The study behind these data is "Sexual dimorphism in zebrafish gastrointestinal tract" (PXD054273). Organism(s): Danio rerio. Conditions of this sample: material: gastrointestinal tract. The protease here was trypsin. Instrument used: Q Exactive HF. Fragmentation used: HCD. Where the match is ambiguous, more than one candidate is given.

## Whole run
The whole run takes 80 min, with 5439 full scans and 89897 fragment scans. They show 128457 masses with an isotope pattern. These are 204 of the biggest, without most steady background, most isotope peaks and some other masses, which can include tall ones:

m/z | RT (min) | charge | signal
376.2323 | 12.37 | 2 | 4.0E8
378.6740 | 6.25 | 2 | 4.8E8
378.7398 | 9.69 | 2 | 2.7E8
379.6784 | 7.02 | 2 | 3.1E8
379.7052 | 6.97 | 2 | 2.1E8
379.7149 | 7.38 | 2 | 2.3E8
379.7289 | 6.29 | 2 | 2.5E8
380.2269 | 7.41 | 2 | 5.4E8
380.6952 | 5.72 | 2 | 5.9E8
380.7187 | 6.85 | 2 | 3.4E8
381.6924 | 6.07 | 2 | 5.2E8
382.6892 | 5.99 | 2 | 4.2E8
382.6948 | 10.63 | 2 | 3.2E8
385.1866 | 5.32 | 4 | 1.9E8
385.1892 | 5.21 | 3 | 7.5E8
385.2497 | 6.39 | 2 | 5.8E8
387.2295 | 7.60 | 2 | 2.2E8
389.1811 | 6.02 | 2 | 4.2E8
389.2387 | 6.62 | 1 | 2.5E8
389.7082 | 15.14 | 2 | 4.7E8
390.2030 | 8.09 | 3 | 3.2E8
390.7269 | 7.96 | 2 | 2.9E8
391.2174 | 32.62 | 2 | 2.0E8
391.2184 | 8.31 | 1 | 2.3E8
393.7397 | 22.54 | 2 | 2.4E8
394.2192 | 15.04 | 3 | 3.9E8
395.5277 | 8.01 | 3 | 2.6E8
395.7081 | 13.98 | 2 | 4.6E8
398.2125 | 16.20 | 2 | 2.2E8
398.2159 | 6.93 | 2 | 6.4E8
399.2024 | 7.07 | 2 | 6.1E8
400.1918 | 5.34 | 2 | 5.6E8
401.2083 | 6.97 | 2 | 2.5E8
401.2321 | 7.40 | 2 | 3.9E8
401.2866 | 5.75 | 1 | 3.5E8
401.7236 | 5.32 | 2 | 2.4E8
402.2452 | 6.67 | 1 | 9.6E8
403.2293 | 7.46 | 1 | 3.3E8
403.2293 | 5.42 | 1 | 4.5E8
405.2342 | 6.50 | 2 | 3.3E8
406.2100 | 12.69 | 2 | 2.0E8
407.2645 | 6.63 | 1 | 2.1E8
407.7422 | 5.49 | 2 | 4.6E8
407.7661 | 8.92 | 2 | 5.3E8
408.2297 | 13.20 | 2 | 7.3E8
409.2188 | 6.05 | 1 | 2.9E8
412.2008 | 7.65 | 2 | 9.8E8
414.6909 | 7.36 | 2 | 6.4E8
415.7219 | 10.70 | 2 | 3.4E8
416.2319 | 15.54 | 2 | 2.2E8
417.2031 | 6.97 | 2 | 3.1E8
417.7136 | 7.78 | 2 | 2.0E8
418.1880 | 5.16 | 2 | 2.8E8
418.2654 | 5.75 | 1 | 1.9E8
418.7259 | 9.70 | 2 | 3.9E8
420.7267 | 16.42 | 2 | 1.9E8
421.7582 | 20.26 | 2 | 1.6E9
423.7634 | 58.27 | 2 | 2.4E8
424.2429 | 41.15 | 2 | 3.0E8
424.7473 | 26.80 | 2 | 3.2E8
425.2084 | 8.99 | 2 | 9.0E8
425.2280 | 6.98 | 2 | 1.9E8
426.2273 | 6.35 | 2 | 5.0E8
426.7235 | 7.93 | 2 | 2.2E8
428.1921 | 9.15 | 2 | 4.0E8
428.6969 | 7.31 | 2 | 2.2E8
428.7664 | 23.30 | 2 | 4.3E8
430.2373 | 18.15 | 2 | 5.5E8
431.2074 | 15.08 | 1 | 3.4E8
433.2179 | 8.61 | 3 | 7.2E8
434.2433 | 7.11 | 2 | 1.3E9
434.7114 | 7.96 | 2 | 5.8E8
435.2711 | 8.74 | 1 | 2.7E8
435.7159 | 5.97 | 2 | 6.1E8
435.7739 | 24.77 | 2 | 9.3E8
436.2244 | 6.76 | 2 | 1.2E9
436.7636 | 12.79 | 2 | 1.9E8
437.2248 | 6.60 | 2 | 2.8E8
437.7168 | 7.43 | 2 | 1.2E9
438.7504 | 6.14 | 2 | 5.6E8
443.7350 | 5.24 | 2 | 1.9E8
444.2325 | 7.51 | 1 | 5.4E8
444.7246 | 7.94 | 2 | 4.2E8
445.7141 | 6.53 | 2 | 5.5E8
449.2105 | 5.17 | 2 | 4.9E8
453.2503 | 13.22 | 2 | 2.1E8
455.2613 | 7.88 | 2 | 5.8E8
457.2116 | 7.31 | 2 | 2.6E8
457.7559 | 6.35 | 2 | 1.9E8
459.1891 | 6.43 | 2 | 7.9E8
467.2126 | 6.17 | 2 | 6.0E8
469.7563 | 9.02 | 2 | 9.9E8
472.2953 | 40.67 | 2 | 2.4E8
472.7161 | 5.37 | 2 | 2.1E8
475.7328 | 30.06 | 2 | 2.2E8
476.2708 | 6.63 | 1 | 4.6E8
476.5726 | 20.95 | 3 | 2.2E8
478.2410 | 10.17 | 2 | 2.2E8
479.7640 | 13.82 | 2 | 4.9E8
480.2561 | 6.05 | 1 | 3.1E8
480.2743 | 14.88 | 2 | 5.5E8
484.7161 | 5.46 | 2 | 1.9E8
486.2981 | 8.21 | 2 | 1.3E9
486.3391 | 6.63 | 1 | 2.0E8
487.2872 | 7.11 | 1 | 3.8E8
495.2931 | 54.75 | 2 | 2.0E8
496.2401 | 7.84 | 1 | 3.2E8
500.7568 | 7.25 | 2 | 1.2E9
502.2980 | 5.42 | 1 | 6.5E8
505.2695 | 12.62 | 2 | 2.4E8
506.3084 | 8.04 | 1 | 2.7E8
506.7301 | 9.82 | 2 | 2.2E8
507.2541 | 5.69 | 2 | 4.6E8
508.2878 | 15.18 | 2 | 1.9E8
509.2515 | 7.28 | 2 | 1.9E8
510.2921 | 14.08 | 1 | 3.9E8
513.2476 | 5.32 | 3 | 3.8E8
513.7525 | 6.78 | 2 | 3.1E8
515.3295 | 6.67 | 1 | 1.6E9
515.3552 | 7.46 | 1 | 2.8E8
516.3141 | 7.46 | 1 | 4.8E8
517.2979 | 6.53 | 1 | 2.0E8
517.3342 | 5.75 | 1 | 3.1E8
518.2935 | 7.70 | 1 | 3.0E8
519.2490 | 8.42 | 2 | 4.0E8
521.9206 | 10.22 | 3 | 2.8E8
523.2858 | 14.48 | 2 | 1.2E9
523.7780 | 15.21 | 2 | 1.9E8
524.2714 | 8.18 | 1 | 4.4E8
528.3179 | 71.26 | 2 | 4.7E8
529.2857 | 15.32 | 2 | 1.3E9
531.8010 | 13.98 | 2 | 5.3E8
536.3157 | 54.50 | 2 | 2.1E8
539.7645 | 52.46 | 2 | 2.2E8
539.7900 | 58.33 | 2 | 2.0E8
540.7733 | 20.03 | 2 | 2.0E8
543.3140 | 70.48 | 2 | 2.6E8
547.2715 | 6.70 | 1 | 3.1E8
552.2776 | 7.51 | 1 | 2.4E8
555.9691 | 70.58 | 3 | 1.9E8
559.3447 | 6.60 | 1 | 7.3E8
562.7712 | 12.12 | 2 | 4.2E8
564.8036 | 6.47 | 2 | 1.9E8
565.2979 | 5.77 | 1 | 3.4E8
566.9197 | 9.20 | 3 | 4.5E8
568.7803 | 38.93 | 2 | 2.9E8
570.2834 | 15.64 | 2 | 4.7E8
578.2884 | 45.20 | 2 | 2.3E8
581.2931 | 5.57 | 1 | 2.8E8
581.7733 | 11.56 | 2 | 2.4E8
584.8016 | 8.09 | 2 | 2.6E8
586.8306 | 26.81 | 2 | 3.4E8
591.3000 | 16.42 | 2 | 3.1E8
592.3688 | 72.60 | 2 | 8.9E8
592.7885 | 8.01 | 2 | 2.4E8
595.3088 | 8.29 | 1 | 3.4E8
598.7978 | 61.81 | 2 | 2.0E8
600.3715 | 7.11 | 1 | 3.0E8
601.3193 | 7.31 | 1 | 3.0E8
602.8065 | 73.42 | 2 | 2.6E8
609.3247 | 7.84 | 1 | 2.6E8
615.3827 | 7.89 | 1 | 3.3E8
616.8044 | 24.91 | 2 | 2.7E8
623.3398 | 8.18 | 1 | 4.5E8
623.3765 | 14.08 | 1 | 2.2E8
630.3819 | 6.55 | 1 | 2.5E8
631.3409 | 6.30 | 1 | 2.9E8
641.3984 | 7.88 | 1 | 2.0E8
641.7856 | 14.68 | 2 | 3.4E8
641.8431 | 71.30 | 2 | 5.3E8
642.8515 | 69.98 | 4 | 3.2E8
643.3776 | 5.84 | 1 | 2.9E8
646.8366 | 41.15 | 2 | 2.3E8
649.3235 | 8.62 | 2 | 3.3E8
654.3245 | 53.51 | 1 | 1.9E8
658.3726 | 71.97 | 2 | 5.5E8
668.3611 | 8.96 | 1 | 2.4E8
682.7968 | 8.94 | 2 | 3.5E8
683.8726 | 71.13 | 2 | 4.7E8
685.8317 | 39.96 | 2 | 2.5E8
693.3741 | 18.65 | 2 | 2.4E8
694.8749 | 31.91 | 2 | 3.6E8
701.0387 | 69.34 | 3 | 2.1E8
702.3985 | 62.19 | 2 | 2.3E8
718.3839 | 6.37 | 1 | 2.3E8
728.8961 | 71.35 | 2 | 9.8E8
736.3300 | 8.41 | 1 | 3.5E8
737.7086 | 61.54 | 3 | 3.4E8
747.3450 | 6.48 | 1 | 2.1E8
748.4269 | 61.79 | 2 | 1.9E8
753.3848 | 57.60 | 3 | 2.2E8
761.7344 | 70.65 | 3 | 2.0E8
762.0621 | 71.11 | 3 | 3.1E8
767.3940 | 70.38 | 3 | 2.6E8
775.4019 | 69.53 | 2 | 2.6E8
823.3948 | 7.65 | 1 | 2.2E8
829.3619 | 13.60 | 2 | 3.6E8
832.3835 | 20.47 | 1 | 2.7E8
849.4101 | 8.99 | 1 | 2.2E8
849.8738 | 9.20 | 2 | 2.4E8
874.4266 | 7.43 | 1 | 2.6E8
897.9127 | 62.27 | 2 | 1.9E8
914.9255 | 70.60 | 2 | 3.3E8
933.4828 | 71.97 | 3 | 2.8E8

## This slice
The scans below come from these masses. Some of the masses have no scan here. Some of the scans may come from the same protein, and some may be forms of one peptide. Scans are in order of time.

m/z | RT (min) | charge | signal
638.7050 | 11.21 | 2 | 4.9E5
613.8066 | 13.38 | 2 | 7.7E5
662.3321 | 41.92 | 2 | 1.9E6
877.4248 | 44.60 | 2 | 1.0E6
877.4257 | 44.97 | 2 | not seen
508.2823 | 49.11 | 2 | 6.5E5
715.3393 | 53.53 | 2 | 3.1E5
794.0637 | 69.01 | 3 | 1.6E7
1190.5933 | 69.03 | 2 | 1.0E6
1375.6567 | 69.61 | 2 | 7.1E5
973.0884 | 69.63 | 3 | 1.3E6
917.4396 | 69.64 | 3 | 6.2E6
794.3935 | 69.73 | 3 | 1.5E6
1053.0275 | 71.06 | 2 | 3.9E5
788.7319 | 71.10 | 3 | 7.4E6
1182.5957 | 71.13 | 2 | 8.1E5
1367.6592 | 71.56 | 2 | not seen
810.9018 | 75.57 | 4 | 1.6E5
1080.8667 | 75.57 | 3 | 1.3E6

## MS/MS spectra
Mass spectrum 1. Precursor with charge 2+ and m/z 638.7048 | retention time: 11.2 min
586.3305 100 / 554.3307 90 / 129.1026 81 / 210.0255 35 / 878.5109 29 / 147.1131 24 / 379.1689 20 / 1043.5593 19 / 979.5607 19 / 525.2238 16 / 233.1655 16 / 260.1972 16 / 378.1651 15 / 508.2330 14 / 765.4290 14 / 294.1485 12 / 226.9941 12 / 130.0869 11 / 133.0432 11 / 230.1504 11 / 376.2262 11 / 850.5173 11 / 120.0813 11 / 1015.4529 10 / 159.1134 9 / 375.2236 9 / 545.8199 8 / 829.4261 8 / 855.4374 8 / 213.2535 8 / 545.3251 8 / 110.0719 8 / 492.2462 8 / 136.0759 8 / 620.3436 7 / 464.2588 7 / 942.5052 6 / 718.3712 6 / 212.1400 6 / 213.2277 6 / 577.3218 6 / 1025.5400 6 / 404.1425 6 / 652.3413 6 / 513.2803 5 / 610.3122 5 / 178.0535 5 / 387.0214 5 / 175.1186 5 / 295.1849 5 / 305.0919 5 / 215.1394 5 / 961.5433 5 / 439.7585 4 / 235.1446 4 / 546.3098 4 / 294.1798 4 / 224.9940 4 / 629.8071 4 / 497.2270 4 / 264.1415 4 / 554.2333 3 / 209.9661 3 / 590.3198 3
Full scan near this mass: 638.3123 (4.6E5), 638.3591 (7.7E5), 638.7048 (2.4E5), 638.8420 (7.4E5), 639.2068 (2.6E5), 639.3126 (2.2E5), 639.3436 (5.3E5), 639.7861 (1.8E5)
Peak assignments:
226.9941: y2 +UG
387.0214: y3 +C(cam)
404.1425: b5
133.0432: immonium C(cam)
Assignment: SSGGDITQSGC(cam)UG
P(correct): 0.65
Protein: thioredoxin-disulfide reductase (NADPH) (txnrd3, A0A8M1PCD1), if the peptide is right

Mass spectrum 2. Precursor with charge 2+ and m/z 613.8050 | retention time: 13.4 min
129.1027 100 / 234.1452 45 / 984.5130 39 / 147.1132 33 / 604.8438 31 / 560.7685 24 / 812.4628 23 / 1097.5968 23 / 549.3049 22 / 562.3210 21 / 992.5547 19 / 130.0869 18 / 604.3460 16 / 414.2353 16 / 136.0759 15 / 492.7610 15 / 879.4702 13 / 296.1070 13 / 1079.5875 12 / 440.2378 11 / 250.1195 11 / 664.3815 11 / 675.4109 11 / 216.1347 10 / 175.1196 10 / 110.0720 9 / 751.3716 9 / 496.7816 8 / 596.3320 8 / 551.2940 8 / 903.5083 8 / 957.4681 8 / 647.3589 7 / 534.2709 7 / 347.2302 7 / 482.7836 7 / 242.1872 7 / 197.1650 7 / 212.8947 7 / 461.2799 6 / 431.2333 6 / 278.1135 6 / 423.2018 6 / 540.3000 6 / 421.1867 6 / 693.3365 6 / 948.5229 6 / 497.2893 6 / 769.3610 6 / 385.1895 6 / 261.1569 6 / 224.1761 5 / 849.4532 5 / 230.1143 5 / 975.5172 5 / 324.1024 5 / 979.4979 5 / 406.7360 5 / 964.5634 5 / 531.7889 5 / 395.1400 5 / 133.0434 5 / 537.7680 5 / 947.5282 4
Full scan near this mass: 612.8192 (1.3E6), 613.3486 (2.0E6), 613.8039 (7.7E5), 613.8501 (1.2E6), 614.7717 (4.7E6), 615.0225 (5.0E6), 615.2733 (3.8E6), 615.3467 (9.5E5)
Peak assignments:
147.1132: y1 +K
261.1569: y2 +N
421.1867: y3 +C(cam)
534.2709: y4 +I
647.3589: y5 +I
903.5083: y7 +AK(cam)
324.1024: b2 +C(cam)Y
395.1400: b3 +A
693.3365: b5 +K(cam)I
129.1027: y1-H2O
130.0869: y1-NH3
133.0434: a1
296.1070: a2
136.0759: immonium Y
Assignment: C(cam)YAK(cam)IIC(cam)NK
P(correct): 0.90
Protein: thioredoxin-disulfide reductase (NADPH) (txnrd3, A0A8M1PCD1)

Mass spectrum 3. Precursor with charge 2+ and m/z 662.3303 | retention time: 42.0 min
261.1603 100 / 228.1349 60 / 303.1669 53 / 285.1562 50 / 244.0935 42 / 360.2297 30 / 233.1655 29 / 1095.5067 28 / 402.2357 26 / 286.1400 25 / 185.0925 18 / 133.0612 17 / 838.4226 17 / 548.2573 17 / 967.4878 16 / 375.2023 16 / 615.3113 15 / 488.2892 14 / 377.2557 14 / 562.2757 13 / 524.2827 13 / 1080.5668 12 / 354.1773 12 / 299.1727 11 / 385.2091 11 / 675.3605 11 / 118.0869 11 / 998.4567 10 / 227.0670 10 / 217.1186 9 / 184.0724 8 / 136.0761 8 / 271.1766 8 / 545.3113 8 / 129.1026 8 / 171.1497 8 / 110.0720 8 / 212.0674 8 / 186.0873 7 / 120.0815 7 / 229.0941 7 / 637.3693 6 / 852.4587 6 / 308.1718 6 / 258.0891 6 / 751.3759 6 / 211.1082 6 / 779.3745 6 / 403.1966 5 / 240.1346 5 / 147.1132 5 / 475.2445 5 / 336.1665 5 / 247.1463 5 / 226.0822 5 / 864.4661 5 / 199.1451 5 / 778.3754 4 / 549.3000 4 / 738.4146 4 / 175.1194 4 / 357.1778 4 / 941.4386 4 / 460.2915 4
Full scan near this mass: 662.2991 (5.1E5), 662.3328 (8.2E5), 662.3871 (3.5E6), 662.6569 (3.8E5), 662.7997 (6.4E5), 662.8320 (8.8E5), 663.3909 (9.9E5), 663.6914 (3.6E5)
Peak assignments:
217.1186: y2 +PT
354.1773: y3 +H
524.2827: y5 +GI
637.3693: y6 +I
738.4146: y7 +T
852.4587: y8 +N
967.4878: y9 +D
1080.5668: y10 +L
244.0935: b2 +DQ
357.1778: b3 +L
336.1665: y3-H2O
475.2445: y9-H2O²⁺
226.0822: b2-H2O
227.0670: b2-NH3
110.0720: immonium H
Assignment: DQLDNTIGIHPT
P(correct): 0.99
Protein: thioredoxin-disulfide reductase (NADPH) (txnrd3, A0A8M1PCD1)

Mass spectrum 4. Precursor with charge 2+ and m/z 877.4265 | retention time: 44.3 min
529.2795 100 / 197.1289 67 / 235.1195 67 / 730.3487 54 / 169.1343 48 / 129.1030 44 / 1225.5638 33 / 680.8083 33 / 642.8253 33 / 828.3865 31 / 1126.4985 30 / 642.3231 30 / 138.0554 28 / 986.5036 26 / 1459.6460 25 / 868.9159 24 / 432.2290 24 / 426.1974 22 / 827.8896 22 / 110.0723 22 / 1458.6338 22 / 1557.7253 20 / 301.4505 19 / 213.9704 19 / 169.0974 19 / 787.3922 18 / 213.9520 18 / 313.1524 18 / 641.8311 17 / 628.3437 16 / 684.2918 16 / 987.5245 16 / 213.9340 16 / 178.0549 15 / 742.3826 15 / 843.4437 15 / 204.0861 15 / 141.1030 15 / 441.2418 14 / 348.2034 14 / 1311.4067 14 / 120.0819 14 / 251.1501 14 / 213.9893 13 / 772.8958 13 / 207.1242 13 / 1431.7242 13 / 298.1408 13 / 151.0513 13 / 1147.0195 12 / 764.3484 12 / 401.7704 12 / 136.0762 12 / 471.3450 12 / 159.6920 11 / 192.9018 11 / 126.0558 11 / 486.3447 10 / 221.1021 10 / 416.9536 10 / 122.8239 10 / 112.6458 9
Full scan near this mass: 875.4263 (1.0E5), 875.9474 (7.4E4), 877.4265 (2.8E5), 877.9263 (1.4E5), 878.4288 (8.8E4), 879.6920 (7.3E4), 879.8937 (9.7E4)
Peak assignments:
432.2290: y3 +HIY
529.2795: y4 +P
628.3437: y5 +V
742.3826: y6 +N
843.4437: y7 +T
1458.6338: y12
1557.7253: y13 +V
827.8896: y14²⁺ +P
197.1289: b2 +VP
1126.4985: b10
1225.5638: b11 +V
730.3487: b13²⁺ +PH
169.1343: a2
868.9159: prec-NH3²⁺
348.2034: int(PHI)
426.1974: int(PVND)
110.0723: immonium H
136.0762: immonium Y
828.3865: y14²⁺ isotope
1459.6460: y12 isotope
Assignment: VPVNDEEQTNVPHIY
P(correct): 0.99
Protein: thioredoxin-disulfide reductase (NADPH) (txnrd3, A0A8M1PCD1)

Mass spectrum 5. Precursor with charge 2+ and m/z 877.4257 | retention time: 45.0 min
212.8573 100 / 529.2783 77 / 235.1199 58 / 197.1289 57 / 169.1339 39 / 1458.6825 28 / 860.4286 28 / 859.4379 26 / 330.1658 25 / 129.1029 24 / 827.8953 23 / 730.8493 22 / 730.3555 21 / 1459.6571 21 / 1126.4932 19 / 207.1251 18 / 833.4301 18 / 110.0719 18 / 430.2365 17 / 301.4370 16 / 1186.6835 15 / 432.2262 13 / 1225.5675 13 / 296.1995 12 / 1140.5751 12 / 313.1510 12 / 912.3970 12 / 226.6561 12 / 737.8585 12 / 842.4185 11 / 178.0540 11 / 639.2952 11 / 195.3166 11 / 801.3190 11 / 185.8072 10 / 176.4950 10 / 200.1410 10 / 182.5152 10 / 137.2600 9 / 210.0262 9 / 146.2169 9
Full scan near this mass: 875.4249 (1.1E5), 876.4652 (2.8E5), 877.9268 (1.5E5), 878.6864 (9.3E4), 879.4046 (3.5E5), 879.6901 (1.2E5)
The same precursor as scan 4. Recurring here: that scan's b2, b10, b11, b13²⁺, y3, y4 and y14²⁺.
Peak assignments:
432.2262: y3 +HIY
529.2783: y4 +P
827.8953: y14²⁺
197.1289: b2 +VP
296.1995: b3 +V
1126.4932: b10
1225.5675: b11 +V
1459.6571: b13 +PH
730.3555: b13²⁺
169.1339: a2
110.0719: immonium H
Assignment: VPVNDEEQTNVPHIY
P(correct): 0.99
Protein: thioredoxin-disulfide reductase (NADPH) (txnrd3, A0A8M1PCD1)

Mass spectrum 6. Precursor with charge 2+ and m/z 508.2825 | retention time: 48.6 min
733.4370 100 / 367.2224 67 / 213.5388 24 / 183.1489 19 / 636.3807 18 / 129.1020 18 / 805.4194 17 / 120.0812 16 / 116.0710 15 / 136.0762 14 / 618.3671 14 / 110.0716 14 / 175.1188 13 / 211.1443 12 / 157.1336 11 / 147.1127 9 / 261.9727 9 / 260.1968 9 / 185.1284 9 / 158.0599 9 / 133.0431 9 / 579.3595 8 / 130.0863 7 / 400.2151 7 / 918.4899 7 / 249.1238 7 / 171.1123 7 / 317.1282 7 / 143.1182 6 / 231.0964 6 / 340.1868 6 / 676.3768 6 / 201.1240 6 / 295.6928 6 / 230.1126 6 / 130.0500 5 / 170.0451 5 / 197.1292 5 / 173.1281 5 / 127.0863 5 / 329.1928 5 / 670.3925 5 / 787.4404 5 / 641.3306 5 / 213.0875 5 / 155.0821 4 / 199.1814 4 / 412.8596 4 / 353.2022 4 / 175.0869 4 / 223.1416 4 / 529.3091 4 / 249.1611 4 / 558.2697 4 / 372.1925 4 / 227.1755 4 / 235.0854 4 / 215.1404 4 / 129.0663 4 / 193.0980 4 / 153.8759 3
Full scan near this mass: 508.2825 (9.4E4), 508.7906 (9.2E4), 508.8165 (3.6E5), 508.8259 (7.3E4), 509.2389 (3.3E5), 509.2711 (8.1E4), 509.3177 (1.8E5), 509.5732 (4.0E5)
Peak assignments:
175.1188: y1 +R
329.1928: y3 +PG
529.3091: y5 +TV
676.3768: y6 +F
805.4194: y7 +E
211.1443: b2 +PL
340.1868: b3 +E
183.1489: a2
120.0812: immonium F
Assignment: PLEFTVPGR
P(correct): 0.90
Protein: thioredoxin-disulfide reductase (NADPH) (txnrd3, A0A8M1PCD1)

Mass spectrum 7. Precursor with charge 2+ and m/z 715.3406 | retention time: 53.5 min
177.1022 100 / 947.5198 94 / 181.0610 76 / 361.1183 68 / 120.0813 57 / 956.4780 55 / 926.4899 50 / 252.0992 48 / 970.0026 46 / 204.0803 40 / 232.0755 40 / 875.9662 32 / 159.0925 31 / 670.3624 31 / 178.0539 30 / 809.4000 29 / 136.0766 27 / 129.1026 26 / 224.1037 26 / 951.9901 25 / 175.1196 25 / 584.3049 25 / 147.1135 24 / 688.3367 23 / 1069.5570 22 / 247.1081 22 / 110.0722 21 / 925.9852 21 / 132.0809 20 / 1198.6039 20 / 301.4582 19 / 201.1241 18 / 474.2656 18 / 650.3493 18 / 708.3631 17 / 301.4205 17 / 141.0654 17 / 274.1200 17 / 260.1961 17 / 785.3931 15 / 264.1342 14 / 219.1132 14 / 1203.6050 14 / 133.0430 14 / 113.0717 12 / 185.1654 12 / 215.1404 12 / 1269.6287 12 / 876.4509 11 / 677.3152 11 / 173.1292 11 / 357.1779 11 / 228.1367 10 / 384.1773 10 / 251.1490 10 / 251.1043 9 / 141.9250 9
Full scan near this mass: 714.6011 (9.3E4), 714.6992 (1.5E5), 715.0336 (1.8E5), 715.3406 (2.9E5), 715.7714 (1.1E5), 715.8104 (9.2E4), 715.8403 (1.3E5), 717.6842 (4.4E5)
Peak assignments:
147.1135: y1 +K
708.3631: y6
809.4000: y7 +T
956.4780: y8 +F
1069.5570: y9 +I
1198.6039: y10 +E
1269.6287: y11 +A
232.0755: b2 +C(cam)A
361.1183: b3 +E
129.1026: y1-H2O
133.0430: a1
204.0803: a2
120.0813: immonium F
Assignment: C(cam)AEIFTTMEVTK
P(correct): 0.99
Protein: thioredoxin-disulfide reductase (NADPH) (txnrd3, A0A8M1PCD1)

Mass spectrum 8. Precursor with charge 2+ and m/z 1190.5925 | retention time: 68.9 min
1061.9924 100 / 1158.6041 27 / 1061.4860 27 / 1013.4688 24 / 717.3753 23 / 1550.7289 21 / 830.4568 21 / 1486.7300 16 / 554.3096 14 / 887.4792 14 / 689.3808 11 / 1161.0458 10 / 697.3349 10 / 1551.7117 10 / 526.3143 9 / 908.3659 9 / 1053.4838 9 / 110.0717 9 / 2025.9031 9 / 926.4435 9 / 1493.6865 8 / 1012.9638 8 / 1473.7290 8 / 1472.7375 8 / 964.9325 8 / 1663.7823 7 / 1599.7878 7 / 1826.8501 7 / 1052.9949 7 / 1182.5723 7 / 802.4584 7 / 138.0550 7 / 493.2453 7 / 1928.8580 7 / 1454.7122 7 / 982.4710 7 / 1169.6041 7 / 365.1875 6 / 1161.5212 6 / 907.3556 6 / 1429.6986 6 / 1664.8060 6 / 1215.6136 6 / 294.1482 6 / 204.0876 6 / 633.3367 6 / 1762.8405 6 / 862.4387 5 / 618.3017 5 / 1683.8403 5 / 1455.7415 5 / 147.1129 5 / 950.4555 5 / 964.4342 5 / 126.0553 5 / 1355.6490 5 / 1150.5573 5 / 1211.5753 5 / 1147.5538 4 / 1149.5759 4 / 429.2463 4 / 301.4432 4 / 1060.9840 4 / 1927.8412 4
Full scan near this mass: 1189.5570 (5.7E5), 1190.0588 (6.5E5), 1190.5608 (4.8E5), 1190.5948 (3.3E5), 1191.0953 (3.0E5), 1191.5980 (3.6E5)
Peak assignments:
147.1129: y1 +K
294.1482: y2 +M(ox)
365.1875: y3 +A
493.2453: y5 +GA
697.3349: y7 +GF
926.4435: y9 +TQ
1211.5753: y12 +GEV
1550.7289: y16
982.4710: y19²⁺ +HYL
554.3096: b5
717.3753: b6 +Y
830.4568: b7 +L
887.4792: b8 +G
1169.6041: b11 +PNA
1683.8403: b16
429.2463: y5-CH4SO
633.3367: y7-CH4SO
862.4387: y9-CH4SO
1486.7300: y16-CH4SO
526.3143: a5
689.3808: a6
802.4584: a7
110.0717: immonium H
Assignment: VIGFHYLGPNAGEVTQGFGAAM(ox)K
P(correct): 0.99
Protein: thioredoxin-disulfide reductase (NADPH) (txnrd3, A0A8M1PCD1)

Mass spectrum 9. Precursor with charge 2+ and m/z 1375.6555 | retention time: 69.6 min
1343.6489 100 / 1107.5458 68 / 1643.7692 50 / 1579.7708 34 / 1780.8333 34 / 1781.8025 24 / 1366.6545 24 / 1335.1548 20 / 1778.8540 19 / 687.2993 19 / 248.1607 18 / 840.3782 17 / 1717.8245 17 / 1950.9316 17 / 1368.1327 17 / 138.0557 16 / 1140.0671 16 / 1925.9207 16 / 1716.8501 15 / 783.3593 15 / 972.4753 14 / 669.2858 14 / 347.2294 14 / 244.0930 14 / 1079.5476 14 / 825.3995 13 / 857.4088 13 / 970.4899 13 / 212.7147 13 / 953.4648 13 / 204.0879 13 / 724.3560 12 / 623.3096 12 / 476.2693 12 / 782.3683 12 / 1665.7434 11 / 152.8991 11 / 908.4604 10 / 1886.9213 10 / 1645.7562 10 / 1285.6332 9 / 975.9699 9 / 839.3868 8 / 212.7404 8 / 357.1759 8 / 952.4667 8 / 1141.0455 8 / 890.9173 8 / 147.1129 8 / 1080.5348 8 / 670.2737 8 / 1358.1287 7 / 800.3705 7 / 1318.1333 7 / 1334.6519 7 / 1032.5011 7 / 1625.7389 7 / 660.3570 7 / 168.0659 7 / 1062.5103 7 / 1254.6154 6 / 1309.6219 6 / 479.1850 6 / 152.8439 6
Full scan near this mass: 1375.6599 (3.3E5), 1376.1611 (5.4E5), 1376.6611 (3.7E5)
Against scan 3, this peptide measures about 1426.65 Da heavier. Recurring here: that scan's b2 and b3. Moved by the same mass: scan 3's y2 to 1643.7692 (y14 here), y3 to 1780.8333 (y15 here), y5 to 1950.9316 (y17 here).
Peak assignments:
147.1129: y1 +K
248.1607: y2 +T
347.2294: y3 +V
476.2693: y4 +E
623.3096: y5 +M(ox)
724.3560: y6 +T
825.3995: y7 +T
972.4753: y8 +F
1285.6332: y11 +AEI
1643.7692: y14 +PTC(cam)
1780.8333: y15 +H
890.9173: y15²⁺
1950.9316: y17 +GI
975.9699: y17²⁺
1032.5011: y18²⁺ +I
1140.0671: y20²⁺ +NT
1318.1333: y23²⁺ +QLD
244.0930: b2 +DQ
357.1759: b3 +L
687.2993: b6 +DNT
800.3705: b7 +I
857.4088: b8 +G
970.4899: b9 +I
1107.5458: b10 +H
1665.7434: b15
1778.8540: b16 +I
1925.9207: b17 +F
660.3570: y6-CH4SO
1579.7708: y14-CH4SO
1625.7389: y14-H2O
1309.6219: y23-NH3²⁺
669.2858: b6-H2O
670.2737: b6-NH3
782.3683: b7-H2O
783.3593: b7-NH3
839.3868: b8-H2O
840.3782: b8-NH3
952.4667: b9-H2O
953.4648: b9-NH3
1079.5476: a10
1343.6489: prec-CH4SO²⁺
1366.6545: prec-H2O²⁺
479.1850: int(TTM(ox)E)
Assignment: DQLDNTIGIHPTC(cam)AEIFTTM(ox)EVTK
P(correct): 0.99
Protein: thioredoxin-disulfide reductase (NADPH) (txnrd3, A0A8M1PCD1)

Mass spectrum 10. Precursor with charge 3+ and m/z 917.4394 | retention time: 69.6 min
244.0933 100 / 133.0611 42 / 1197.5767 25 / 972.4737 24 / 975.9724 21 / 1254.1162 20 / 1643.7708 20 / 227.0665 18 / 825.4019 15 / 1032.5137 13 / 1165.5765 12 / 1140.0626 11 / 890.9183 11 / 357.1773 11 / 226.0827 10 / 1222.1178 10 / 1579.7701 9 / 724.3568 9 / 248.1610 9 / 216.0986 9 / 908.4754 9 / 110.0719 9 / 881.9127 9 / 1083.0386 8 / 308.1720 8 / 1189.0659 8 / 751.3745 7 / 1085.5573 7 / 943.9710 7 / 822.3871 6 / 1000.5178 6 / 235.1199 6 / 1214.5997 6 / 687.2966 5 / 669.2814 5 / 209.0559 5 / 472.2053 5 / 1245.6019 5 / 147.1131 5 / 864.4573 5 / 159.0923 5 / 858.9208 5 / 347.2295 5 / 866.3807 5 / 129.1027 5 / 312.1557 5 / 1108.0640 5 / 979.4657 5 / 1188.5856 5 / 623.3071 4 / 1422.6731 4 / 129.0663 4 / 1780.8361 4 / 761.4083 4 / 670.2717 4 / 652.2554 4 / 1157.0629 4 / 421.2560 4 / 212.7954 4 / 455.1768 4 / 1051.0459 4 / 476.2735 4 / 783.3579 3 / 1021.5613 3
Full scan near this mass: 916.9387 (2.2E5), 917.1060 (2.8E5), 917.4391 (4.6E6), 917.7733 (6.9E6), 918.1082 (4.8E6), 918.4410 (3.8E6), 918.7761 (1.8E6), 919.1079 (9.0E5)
The same neutral mass as scan 9, at another charge and at about the same time. Recurring here: that scan's y7, y8, y14, y15, y15²⁺, y17²⁺, y18²⁺ and y20²⁺.
Peak assignments:
147.1131: y1 +K
248.1610: y2 +T
347.2295: y3 +V
476.2735: y4 +E
623.3071: y5 +M(ox)
312.1557: y5²⁺
724.3568: y6 +T
825.4019: y7 +T
972.4737: y8 +F
1085.5573: y9 +I
1214.5997: y10 +E
1643.7708: y14
822.3871: y14²⁺
1780.8361: y15 +H
890.9183: y15²⁺
975.9724: y17²⁺ +GI
1032.5137: y18²⁺ +I
1083.0386: y19²⁺ +T
1140.0626: y20²⁺ +N
1197.5767: y21²⁺ +D
1254.1162: y22²⁺ +L
244.0933: b2 +DQ
357.1773: b3 +L
472.2053: b4 +D
687.2966: b6 +NT
129.1027: y1-H2O
761.4083: y7-CH4SO
908.4754: y8-CH4SO
1021.5613: y9-CH4SO
1579.7701: y14-CH4SO
858.9208: y15-CH4SO²⁺
881.9127: y15-H2O²⁺
943.9710: y17-CH4SO²⁺
1000.5178: y18-CH4SO²⁺
1108.0640: y20-CH4SO²⁺
1165.5765: y21-CH4SO²⁺
1189.0659: y21-NH3²⁺
1222.1178: y22-CH4SO²⁺
1245.6019: y22-NH3²⁺
226.0827: b2-H2O
227.0665: b2-NH3
455.1768: b4-NH3
669.2814: b6-H2O
670.2717: b6-NH3
783.3579: b7-NH3
216.0986: a2
235.1199: int(HP)
308.1720: int(GIH)
421.2560: int(IGIH)
110.0719: immonium H
Assignment: DQLDNTIGIHPTC(cam)AEIFTTM(ox)EVTK
P(correct): 0.99
Protein: thioredoxin-disulfide reductase (NADPH) (txnrd3, A0A8M1PCD1)

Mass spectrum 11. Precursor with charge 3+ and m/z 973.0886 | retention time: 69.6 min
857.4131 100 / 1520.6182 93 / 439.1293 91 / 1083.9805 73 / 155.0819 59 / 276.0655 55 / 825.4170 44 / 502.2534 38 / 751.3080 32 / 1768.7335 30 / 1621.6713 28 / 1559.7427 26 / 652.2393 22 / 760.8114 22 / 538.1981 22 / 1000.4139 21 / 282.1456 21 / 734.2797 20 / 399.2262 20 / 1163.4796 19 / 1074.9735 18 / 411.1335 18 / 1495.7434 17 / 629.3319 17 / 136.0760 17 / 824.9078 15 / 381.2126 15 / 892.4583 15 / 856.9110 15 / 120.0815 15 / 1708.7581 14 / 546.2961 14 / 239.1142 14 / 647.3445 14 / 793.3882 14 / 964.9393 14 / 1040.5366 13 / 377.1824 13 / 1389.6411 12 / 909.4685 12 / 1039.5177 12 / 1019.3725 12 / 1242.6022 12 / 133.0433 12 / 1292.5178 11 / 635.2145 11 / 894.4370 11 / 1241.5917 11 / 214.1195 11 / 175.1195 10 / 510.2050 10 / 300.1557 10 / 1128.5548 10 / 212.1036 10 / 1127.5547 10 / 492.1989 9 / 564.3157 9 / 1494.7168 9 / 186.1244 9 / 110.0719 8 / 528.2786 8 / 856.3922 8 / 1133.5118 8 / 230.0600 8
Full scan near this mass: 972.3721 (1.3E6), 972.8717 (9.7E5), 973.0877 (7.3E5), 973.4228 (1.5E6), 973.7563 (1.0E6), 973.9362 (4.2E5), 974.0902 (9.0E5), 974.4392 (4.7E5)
Peak assignments:
502.2534: y4
1000.4139: y9
1163.4796: y10 +Y
1292.5178: y11 +E
1520.6182: y13 +PM
760.8114: y13²⁺
1621.6713: y14 +T
1768.7335: y15 +F
1083.9805: y19²⁺
1133.5118: y20²⁺ +V
276.0655: b2 +C(cam)D
439.1293: b3 +Y
538.1981: b4 +V
652.2393: b5 +N
751.3080: b6 +V
492.1989: y9-NH3²⁺
1074.9735: y19-H2O²⁺
635.2145: b5-NH3
734.2797: b6-NH3
133.0433: a1
411.1335: a3
510.2050: a4
186.1244: int(VN-CO)
214.1195: int(VN)
282.1456: int(PTT-H2O)
300.1557: int(PTT)
377.1824: int(YVN)
399.2262: int(VPTT)
546.2961: int(PTTVF)
647.3445: int(PTTVFT)
110.0719: immonium H
120.0815: immonium F
136.0760: immonium Y
Assignment: C(cam)DYVNVPTTVFTPMEYGSC(cam)GHPEEK
P(correct): 0.99
Protein: thioredoxin-disulfide reductase (NADPH) (txnrd3, A0A8M1PCD1)

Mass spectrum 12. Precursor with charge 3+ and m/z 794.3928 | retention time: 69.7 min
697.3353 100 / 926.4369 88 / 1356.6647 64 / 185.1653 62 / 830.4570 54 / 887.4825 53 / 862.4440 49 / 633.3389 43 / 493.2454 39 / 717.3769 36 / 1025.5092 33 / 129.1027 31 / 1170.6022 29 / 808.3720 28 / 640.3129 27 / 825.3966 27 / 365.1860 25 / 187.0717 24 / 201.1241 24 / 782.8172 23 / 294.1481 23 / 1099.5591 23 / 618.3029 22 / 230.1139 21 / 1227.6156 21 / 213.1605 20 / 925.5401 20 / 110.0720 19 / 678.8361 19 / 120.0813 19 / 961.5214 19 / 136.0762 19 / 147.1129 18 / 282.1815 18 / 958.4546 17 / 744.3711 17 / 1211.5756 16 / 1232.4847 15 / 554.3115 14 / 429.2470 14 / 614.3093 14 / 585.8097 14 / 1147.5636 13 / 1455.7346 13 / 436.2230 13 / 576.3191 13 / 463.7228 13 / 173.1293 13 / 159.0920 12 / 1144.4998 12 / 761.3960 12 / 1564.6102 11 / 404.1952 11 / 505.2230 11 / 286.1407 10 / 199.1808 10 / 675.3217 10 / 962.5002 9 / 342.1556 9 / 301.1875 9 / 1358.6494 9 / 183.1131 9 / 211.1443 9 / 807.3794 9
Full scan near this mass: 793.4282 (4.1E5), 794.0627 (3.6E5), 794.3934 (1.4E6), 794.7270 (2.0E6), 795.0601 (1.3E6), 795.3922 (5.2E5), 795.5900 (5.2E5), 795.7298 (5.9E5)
Relative to scan 8, the neutral mass is about 0.99 Da heavier. Recurring here: scan 8's b8, y1, y2, y3, y5, y7, y9 and y12. Moved by the same mass: scan 8's b11 to 1170.6022.
Peak assignments:
147.1129: y1 +K
294.1481: y2 +M(ox)
365.1860: y3 +A
436.2230: y4 +A
493.2454: y5 +G
640.3129: y6 +F
697.3353: y7 +G
825.3966: y8 +Q
926.4369: y9 +T
463.7228: y9²⁺
1025.5092: y10 +V
1211.5756: y12 +GE
213.1605: b2 +VI
554.3115: b5 +GFH
717.3769: b6 +Y
830.4570: b7 +L
887.4825: b8 +G
1099.5591: b10 +PN(deam)
1170.6022: b11 +A
585.8097: b11²⁺
1227.6156: b12 +G
614.3093: b12²⁺
1356.6647: b13 +E
678.8361: b13²⁺
1455.7346: b14 +V
129.1027: y1-H2O
301.1875: y3-CH4SO
429.2470: y5-CH4SO
576.3191: y6-CH4SO
633.3389: y7-CH4SO
761.3960: y8-CH4SO
808.3720: y8-NH3
862.4440: y9-CH4SO
185.1653: a2
173.1293: int(VT-CO)
183.1131: int(VT-H2O)
187.0717: int(N(deam)A)
201.1241: int(VT)
230.1139: int(TQ)
286.1407: int(GEV)
342.1556: int(GFH)
505.2230: int(GFHY)
110.0720: immonium H
120.0813: immonium F
136.0762: immonium Y
Assignment: VIGFHYLGPN(deam)AGEVTQGFGAAM(ox)K
P(correct): 0.95
Protein: thioredoxin-disulfide reductase (NADPH) (txnrd3, A0A8M1PCD1)

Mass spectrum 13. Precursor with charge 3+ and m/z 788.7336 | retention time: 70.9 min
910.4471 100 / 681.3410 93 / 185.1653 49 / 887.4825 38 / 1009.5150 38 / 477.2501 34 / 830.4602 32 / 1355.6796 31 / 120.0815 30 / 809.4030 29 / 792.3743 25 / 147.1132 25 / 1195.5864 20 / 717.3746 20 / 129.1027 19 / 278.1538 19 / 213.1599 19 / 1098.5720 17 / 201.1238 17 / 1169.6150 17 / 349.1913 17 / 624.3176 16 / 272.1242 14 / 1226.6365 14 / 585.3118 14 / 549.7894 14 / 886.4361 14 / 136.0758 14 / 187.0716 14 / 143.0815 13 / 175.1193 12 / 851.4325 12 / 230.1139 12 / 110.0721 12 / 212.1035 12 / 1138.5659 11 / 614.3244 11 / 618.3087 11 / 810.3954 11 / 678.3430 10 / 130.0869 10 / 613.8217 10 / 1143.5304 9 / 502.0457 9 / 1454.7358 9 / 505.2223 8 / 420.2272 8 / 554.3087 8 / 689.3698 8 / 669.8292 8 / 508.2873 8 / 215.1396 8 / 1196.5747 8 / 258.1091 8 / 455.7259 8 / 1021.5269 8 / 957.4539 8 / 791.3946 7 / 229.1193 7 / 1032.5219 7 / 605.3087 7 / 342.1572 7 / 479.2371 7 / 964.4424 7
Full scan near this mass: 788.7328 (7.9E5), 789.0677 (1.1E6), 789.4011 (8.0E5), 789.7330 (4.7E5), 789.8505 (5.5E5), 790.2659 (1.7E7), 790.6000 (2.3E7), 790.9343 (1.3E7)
Against scan 8, the neutral mass is about 15.99 Da lighter. The peaks in common include scan 8's b5, b6, b7, b8, b11 and y1. Moved by the same mass: that scan's y2 to 278.1538, y3 to 349.1913, y5 to 477.2501, y7 to 681.3410, y9 to 910.4471.
Peak assignments:
147.1132: y1 +K
278.1538: y2 +M
349.1913: y3 +A
420.2272: y4 +A
477.2501: y5 +G
624.3176: y6 +F
681.3410: y7 +G
809.4030: y8 +Q
910.4471: y9 +T
455.7259: y9²⁺
1009.5150: y10 +V
1138.5659: y11 +E
1195.5864: y12 +G
213.1599: b2 +VI
554.3087: b5 +GFH
717.3746: b6 +Y
830.4602: b7 +L
887.4825: b8 +G
1098.5720: b10 +PN
549.7894: b10²⁺
1169.6150: b11 +A
585.3118: b11²⁺
1226.6365: b12 +G
613.8217: b12²⁺
1355.6796: b13 +E
678.3430: b13²⁺
1454.7358: b14 +V
129.1027: y1-H2O
130.0869: y1-NH3
792.3743: y8-NH3
605.3087: b12-NH3²⁺
669.8292: b13-NH3²⁺
185.1653: a2
143.0815: int(AA)
187.0716: int(GE)
201.1238: int(VT)
212.1035: int(PN)
229.1193: int(EV)
230.1139: int(TQ)
258.1091: int(AGE)
342.1572: int(GFH)
505.2223: int(GFHY)
110.0721: immonium H
120.0815: immonium F
136.0758: immonium Y
614.3244: b12²⁺ isotope
Assignment: VIGFHYLGPNAGEVTQGFGAAMK
P(correct): 0.99
Protein: thioredoxin-disulfide reductase (NADPH) (txnrd3, A0A8M1PCD1)

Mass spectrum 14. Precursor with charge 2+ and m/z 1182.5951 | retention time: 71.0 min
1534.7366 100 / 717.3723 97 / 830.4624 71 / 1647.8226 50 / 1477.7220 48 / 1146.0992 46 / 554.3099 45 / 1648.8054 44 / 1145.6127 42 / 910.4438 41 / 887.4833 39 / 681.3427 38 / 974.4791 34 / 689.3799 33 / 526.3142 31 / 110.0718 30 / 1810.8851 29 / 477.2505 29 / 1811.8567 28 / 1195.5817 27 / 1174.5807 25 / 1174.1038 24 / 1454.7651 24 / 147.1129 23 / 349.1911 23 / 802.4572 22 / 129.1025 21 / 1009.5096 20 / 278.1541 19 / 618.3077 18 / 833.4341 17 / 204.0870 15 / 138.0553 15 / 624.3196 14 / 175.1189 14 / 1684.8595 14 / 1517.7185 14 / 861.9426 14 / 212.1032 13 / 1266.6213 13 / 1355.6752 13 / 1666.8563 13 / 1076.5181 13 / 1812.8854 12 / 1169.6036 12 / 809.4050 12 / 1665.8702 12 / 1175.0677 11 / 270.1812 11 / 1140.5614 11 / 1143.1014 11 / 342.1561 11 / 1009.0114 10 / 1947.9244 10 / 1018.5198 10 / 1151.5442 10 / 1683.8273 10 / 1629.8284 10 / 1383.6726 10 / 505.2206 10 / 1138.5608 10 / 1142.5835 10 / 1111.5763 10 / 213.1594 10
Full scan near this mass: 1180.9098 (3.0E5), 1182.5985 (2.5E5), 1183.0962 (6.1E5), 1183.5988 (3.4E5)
Same neutral mass as scan 13, in a different charge state and at about the same time. Recurring here: scan 13's y5, y6, y7, y8, y9, y10, y11 and y12.
Peak assignments:
147.1129: y1 +K
278.1541: y2 +M
349.1911: y3 +A
477.2505: y5 +GA
624.3196: y6 +F
681.3427: y7 +G
809.4050: y8 +Q
910.4438: y9 +T
1009.5096: y10 +V
1138.5608: y11 +E
1195.5817: y12 +G
1266.6213: y13 +A
1477.7220: y15 +PN
1534.7366: y16 +G
1647.8226: y17 +L
1810.8851: y18 +Y
1947.9244: y19 +H
974.4791: y19²⁺
1076.5181: y21²⁺ +GF
213.1594: b2 +VI
270.1812: b3 +G
554.3099: b5 +FH
717.3723: b6 +Y
830.4624: b7 +L
887.4833: b8 +G
1169.6036: b11 +PNA
1355.6752: b13 +GE
1454.7651: b14 +V
1683.8273: b16 +TQ
129.1025: y1-H2O
1517.7185: y16-NH3
1629.8284: y17-H2O
1665.8702: b16-H2O
833.4341: b16-H2O²⁺
861.9426: b17-H2O²⁺
526.3142: a5
689.3799: a6
1174.1038: prec-NH3²⁺
212.1032: int(PN)
342.1561: int(GFH)
505.2206: int(GFHY)
110.0718: immonium H
Assignment: VIGFHYLGPNAGEVTQGFGAAMK
P(correct): 0.99
Protein: thioredoxin-disulfide reductase (NADPH) (txnrd3, A0A8M1PCD1)

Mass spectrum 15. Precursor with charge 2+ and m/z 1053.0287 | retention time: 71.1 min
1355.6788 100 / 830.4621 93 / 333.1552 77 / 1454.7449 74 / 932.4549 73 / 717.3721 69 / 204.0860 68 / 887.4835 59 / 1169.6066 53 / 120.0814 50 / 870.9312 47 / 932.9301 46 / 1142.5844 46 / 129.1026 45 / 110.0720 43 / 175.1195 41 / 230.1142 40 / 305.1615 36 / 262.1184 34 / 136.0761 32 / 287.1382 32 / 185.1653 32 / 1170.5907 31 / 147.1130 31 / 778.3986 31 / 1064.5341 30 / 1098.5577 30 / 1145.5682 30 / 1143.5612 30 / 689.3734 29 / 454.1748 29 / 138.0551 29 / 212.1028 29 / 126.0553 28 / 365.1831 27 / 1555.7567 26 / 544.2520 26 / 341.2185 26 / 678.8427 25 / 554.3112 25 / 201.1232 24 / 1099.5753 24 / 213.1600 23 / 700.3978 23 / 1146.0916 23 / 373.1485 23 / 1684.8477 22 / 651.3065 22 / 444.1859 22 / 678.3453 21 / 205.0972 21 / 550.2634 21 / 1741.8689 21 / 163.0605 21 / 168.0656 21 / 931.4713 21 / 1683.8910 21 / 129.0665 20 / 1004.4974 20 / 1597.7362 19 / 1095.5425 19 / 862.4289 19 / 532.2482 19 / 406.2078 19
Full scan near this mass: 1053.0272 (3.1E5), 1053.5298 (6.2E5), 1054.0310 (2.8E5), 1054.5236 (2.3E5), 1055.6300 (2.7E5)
Relative to scan 14, the neutral mass is about 259.13 Da lighter. Recurring here: scan 14's b2, b5, b6, b7, b8, b11, b13 and b14. Moved by the same mass: scan 14's y6 to 365.1831 (y4 here), y8 to 550.2634 (y6 here), y9 to 651.3065 (y7 here).
Peak assignments:
365.1831: y4
550.2634: y6 +QG
651.3065: y7 +T
213.1600: b2 +VI
554.3112: b5 +GFH
717.3721: b6 +Y
830.4621: b7 +L
887.4835: b8 +G
1098.5577: b10 +PN
1169.6066: b11 +A
1355.6788: b13 +GE
678.3453: b13²⁺
1454.7449: b14 +V
778.3986: b15²⁺ +T
870.9312: b17²⁺ +QG
862.4289: b17-NH3²⁺
185.1653: a2
689.3734: a6
262.1184: int(GFG)
333.1552: int(QGF)
110.0720: immonium H
120.0814: immonium F
136.0761: immonium Y
678.8427: b13²⁺ isotope
Assignment: VIGFHYLGPNAGEVTQGFGAA
P(correct): 0.99
Protein: thioredoxin-disulfide reductase (NADPH) (txnrd3, A0A8M1PCD1)

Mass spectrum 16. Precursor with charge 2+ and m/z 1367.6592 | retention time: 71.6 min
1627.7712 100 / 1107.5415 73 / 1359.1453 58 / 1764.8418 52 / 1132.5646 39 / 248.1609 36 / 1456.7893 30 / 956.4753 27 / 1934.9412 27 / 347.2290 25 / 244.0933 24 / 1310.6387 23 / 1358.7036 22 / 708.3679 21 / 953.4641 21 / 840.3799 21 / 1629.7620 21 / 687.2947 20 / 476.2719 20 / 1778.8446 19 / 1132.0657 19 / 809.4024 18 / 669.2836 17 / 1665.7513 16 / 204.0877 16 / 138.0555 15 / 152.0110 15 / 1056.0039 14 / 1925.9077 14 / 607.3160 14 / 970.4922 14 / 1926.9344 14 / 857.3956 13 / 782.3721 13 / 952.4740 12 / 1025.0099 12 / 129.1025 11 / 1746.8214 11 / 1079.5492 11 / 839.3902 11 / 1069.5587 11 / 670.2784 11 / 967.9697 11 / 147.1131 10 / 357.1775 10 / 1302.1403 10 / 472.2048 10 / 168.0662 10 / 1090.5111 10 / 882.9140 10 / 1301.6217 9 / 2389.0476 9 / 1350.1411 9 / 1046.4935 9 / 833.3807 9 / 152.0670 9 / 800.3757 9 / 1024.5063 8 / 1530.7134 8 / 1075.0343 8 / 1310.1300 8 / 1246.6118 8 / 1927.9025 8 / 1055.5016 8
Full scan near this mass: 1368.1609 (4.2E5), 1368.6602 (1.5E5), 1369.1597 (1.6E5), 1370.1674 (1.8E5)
Compared with scan 10, this peptide measures about 15.99 Da lighter. The peaks in common include that scan's b2, b3, b4, b6, y1, y2, y3 and y4. Shifted by that mass: scan 10's y5 to 607.3160, y6 to 708.3679, y7 to 809.4024, y8 to 956.4753, y9 to 1069.5587.
Peak assignments:
147.1131: y1 +K
248.1609: y2 +T
347.2290: y3 +V
476.2719: y4 +E
607.3160: y5 +M
708.3679: y6 +T
809.4024: y7 +T
956.4753: y8 +F
1069.5587: y9 +I
1530.7134: y13
1627.7712: y14 +P
1764.8418: y15 +H
882.9140: y15²⁺
1934.9412: y17 +GI
967.9697: y17²⁺
1024.5063: y18²⁺ +I
1075.0343: y19²⁺ +T
1132.0657: y20²⁺ +N
1310.1300: y23²⁺ +QLD
244.0933: b2 +DQ
357.1775: b3 +L
472.2048: b4 +D
687.2947: b6 +NT
800.3757: b7 +I
857.3956: b8 +G
970.4922: b9 +I
1107.5415: b10 +H
1665.7513: b15
833.3807: b15²⁺
1778.8446: b16 +I
1925.9077: b17 +F
129.1025: y1-H2O
1746.8214: y15-H2O
1301.6217: y23-NH3²⁺
669.2836: b6-H2O
782.3721: b7-H2O
839.3902: b8-H2O
840.3799: b8-NH3
952.4740: b9-H2O
953.4641: b9-NH3
1090.5111: b10-NH3
1055.5016: b19-H2O²⁺
1056.0039: b19-NH3²⁺
1079.5492: a10
1359.1453: prec-NH3²⁺
1025.0099: y18²⁺ isotope
1132.5646: y20²⁺ isotope
1310.6387: y23²⁺ isotope
Assignment: DQLDNTIGIHPTC(cam)AEIFTTMEVTK
P(correct): 0.99
Protein: thioredoxin-disulfide reductase (NADPH) (txnrd3, A0A8M1PCD1)

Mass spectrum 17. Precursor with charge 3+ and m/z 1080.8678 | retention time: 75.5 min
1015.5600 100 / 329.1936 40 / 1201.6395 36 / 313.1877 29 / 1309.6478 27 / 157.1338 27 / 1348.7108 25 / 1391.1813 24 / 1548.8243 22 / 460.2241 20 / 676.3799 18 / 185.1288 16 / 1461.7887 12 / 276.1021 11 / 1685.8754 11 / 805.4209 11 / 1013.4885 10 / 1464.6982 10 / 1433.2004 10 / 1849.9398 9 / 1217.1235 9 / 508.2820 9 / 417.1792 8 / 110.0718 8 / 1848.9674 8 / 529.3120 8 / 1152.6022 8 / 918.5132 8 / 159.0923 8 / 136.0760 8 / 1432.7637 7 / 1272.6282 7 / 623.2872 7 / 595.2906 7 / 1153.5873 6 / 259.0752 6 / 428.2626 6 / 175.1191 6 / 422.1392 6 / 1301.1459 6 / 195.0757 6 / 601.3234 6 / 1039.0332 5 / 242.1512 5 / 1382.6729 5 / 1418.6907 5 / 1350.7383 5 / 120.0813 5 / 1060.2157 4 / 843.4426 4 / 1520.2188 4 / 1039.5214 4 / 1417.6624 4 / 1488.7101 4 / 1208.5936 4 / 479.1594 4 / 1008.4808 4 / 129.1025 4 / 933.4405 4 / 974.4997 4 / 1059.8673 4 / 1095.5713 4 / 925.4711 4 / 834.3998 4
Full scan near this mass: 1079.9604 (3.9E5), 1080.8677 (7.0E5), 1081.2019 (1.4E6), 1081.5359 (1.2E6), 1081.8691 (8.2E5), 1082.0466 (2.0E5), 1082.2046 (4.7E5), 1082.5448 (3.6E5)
Against scan 6, this peptide measures about 2225.03 Da heavier. Recurring here: scan 6's y1, y3, y5, y6 and y7.
Peak assignments:
175.1191: y1 +R
329.1936: y3 +PG
428.2626: y4 +V
529.3120: y5 +T
676.3799: y6 +F
805.4209: y7 +E
918.5132: y8 +L
1015.5600: y9 +P
508.2820: y9²⁺
1201.6395: y10 +W
601.3234: y10²⁺
1348.7108: y11 +F
1461.7887: y12 +L
1548.8243: y13 +S
1685.8754: y14 +H
843.4426: y14²⁺
1848.9674: y15 +Y
974.4997: y16²⁺ +V
1039.0332: y17²⁺ +E
1095.5713: y18²⁺ +L
1152.6022: y19²⁺ +N
1217.1235: y20²⁺ +E
1309.6478: y22²⁺ +GQ
1391.1813: y23²⁺ +Y
1464.6982: y24²⁺ +M(ox)
185.1288: b2 +AI
313.1877: b3 +Q
460.2241: b4 +M(ox)
623.2872: b5 +Y
1208.5936: y20-NH3²⁺
1272.6282: y21-NH3²⁺
1301.1459: y22-NH3²⁺
1382.6729: y23-NH3²⁺
1520.2188: y25-NH3²⁺
157.1338: a2
595.2906: a5
242.1512: int(IQ)
276.1021: int(QM(ox))
110.0718: immonium H
120.0813: immonium F
136.0760: immonium Y
159.0923: immonium W
Assignment: AIQM(ox)YGQENLEVYHSLFWPLEFTVPGR
P(correct): 0.99
Protein: thioredoxin-disulfide reductase (NADPH) (txnrd3, A0A8M1PCD1)

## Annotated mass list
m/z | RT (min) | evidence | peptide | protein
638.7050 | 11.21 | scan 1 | SSGGDITQSGC(cam)UG (uncertain) | txnrd3, if the peptide is right
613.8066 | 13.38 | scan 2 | C(cam)YAK(cam)IIC(cam)NK | txnrd3
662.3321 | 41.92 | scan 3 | DQLDNTIGIHPT | txnrd3
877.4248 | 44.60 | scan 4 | VPVNDEEQTNVPHIY | txnrd3
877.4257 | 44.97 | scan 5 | VPVNDEEQTNVPHIY | txnrd3
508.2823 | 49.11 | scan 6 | PLEFTVPGR | txnrd3
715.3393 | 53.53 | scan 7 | C(cam)AEIFTTMEVTK | txnrd3
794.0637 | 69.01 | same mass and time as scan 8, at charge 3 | VIGFHYLGPNAGEVTQGFGAAM(ox)K | txnrd3
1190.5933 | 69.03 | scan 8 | VIGFHYLGPNAGEVTQGFGAAM(ox)K | txnrd3
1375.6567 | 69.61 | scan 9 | DQLDNTIGIHPTC(cam)AEIFTTM(ox)EVTK | txnrd3
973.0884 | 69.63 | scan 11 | C(cam)DYVNVPTTVFTPMEYGSC(cam)GHPEEK | txnrd3
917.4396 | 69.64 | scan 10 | DQLDNTIGIHPTC(cam)AEIFTTM(ox)EVTK | txnrd3
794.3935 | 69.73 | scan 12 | VIGFHYLGPN(deam)AGEVTQGFGAAM(ox)K | txnrd3
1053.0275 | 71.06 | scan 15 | VIGFHYLGPNAGEVTQGFGAA | txnrd3
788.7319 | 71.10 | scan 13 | VIGFHYLGPNAGEVTQGFGAAMK | txnrd3
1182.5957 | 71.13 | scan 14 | VIGFHYLGPNAGEVTQGFGAAMK | txnrd3
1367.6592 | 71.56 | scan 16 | DQLDNTIGIHPTC(cam)AEIFTTMEVTK | txnrd3
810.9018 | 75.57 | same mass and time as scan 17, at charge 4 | AIQM(ox)YGQENLEVYHSLFWPLEFTVPGR | txnrd3
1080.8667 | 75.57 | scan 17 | AIQM(ox)YGQENLEVYHSLFWPLEFTVPGR | txnrd3

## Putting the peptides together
- Scans 2, 3, 4, 5, 6, 7, 8, 9, 10, 11, 12, 13, 14, 15, 16 and 17: 10 peptides of thioredoxin-disulfide reductase (NADPH) (txnrd3, A0A8M1PCD1). These scans cover residues 419-433, 468-519, 524-532, 538-560 and 566-589 of its 602 residues. Scan 1 may belong here too.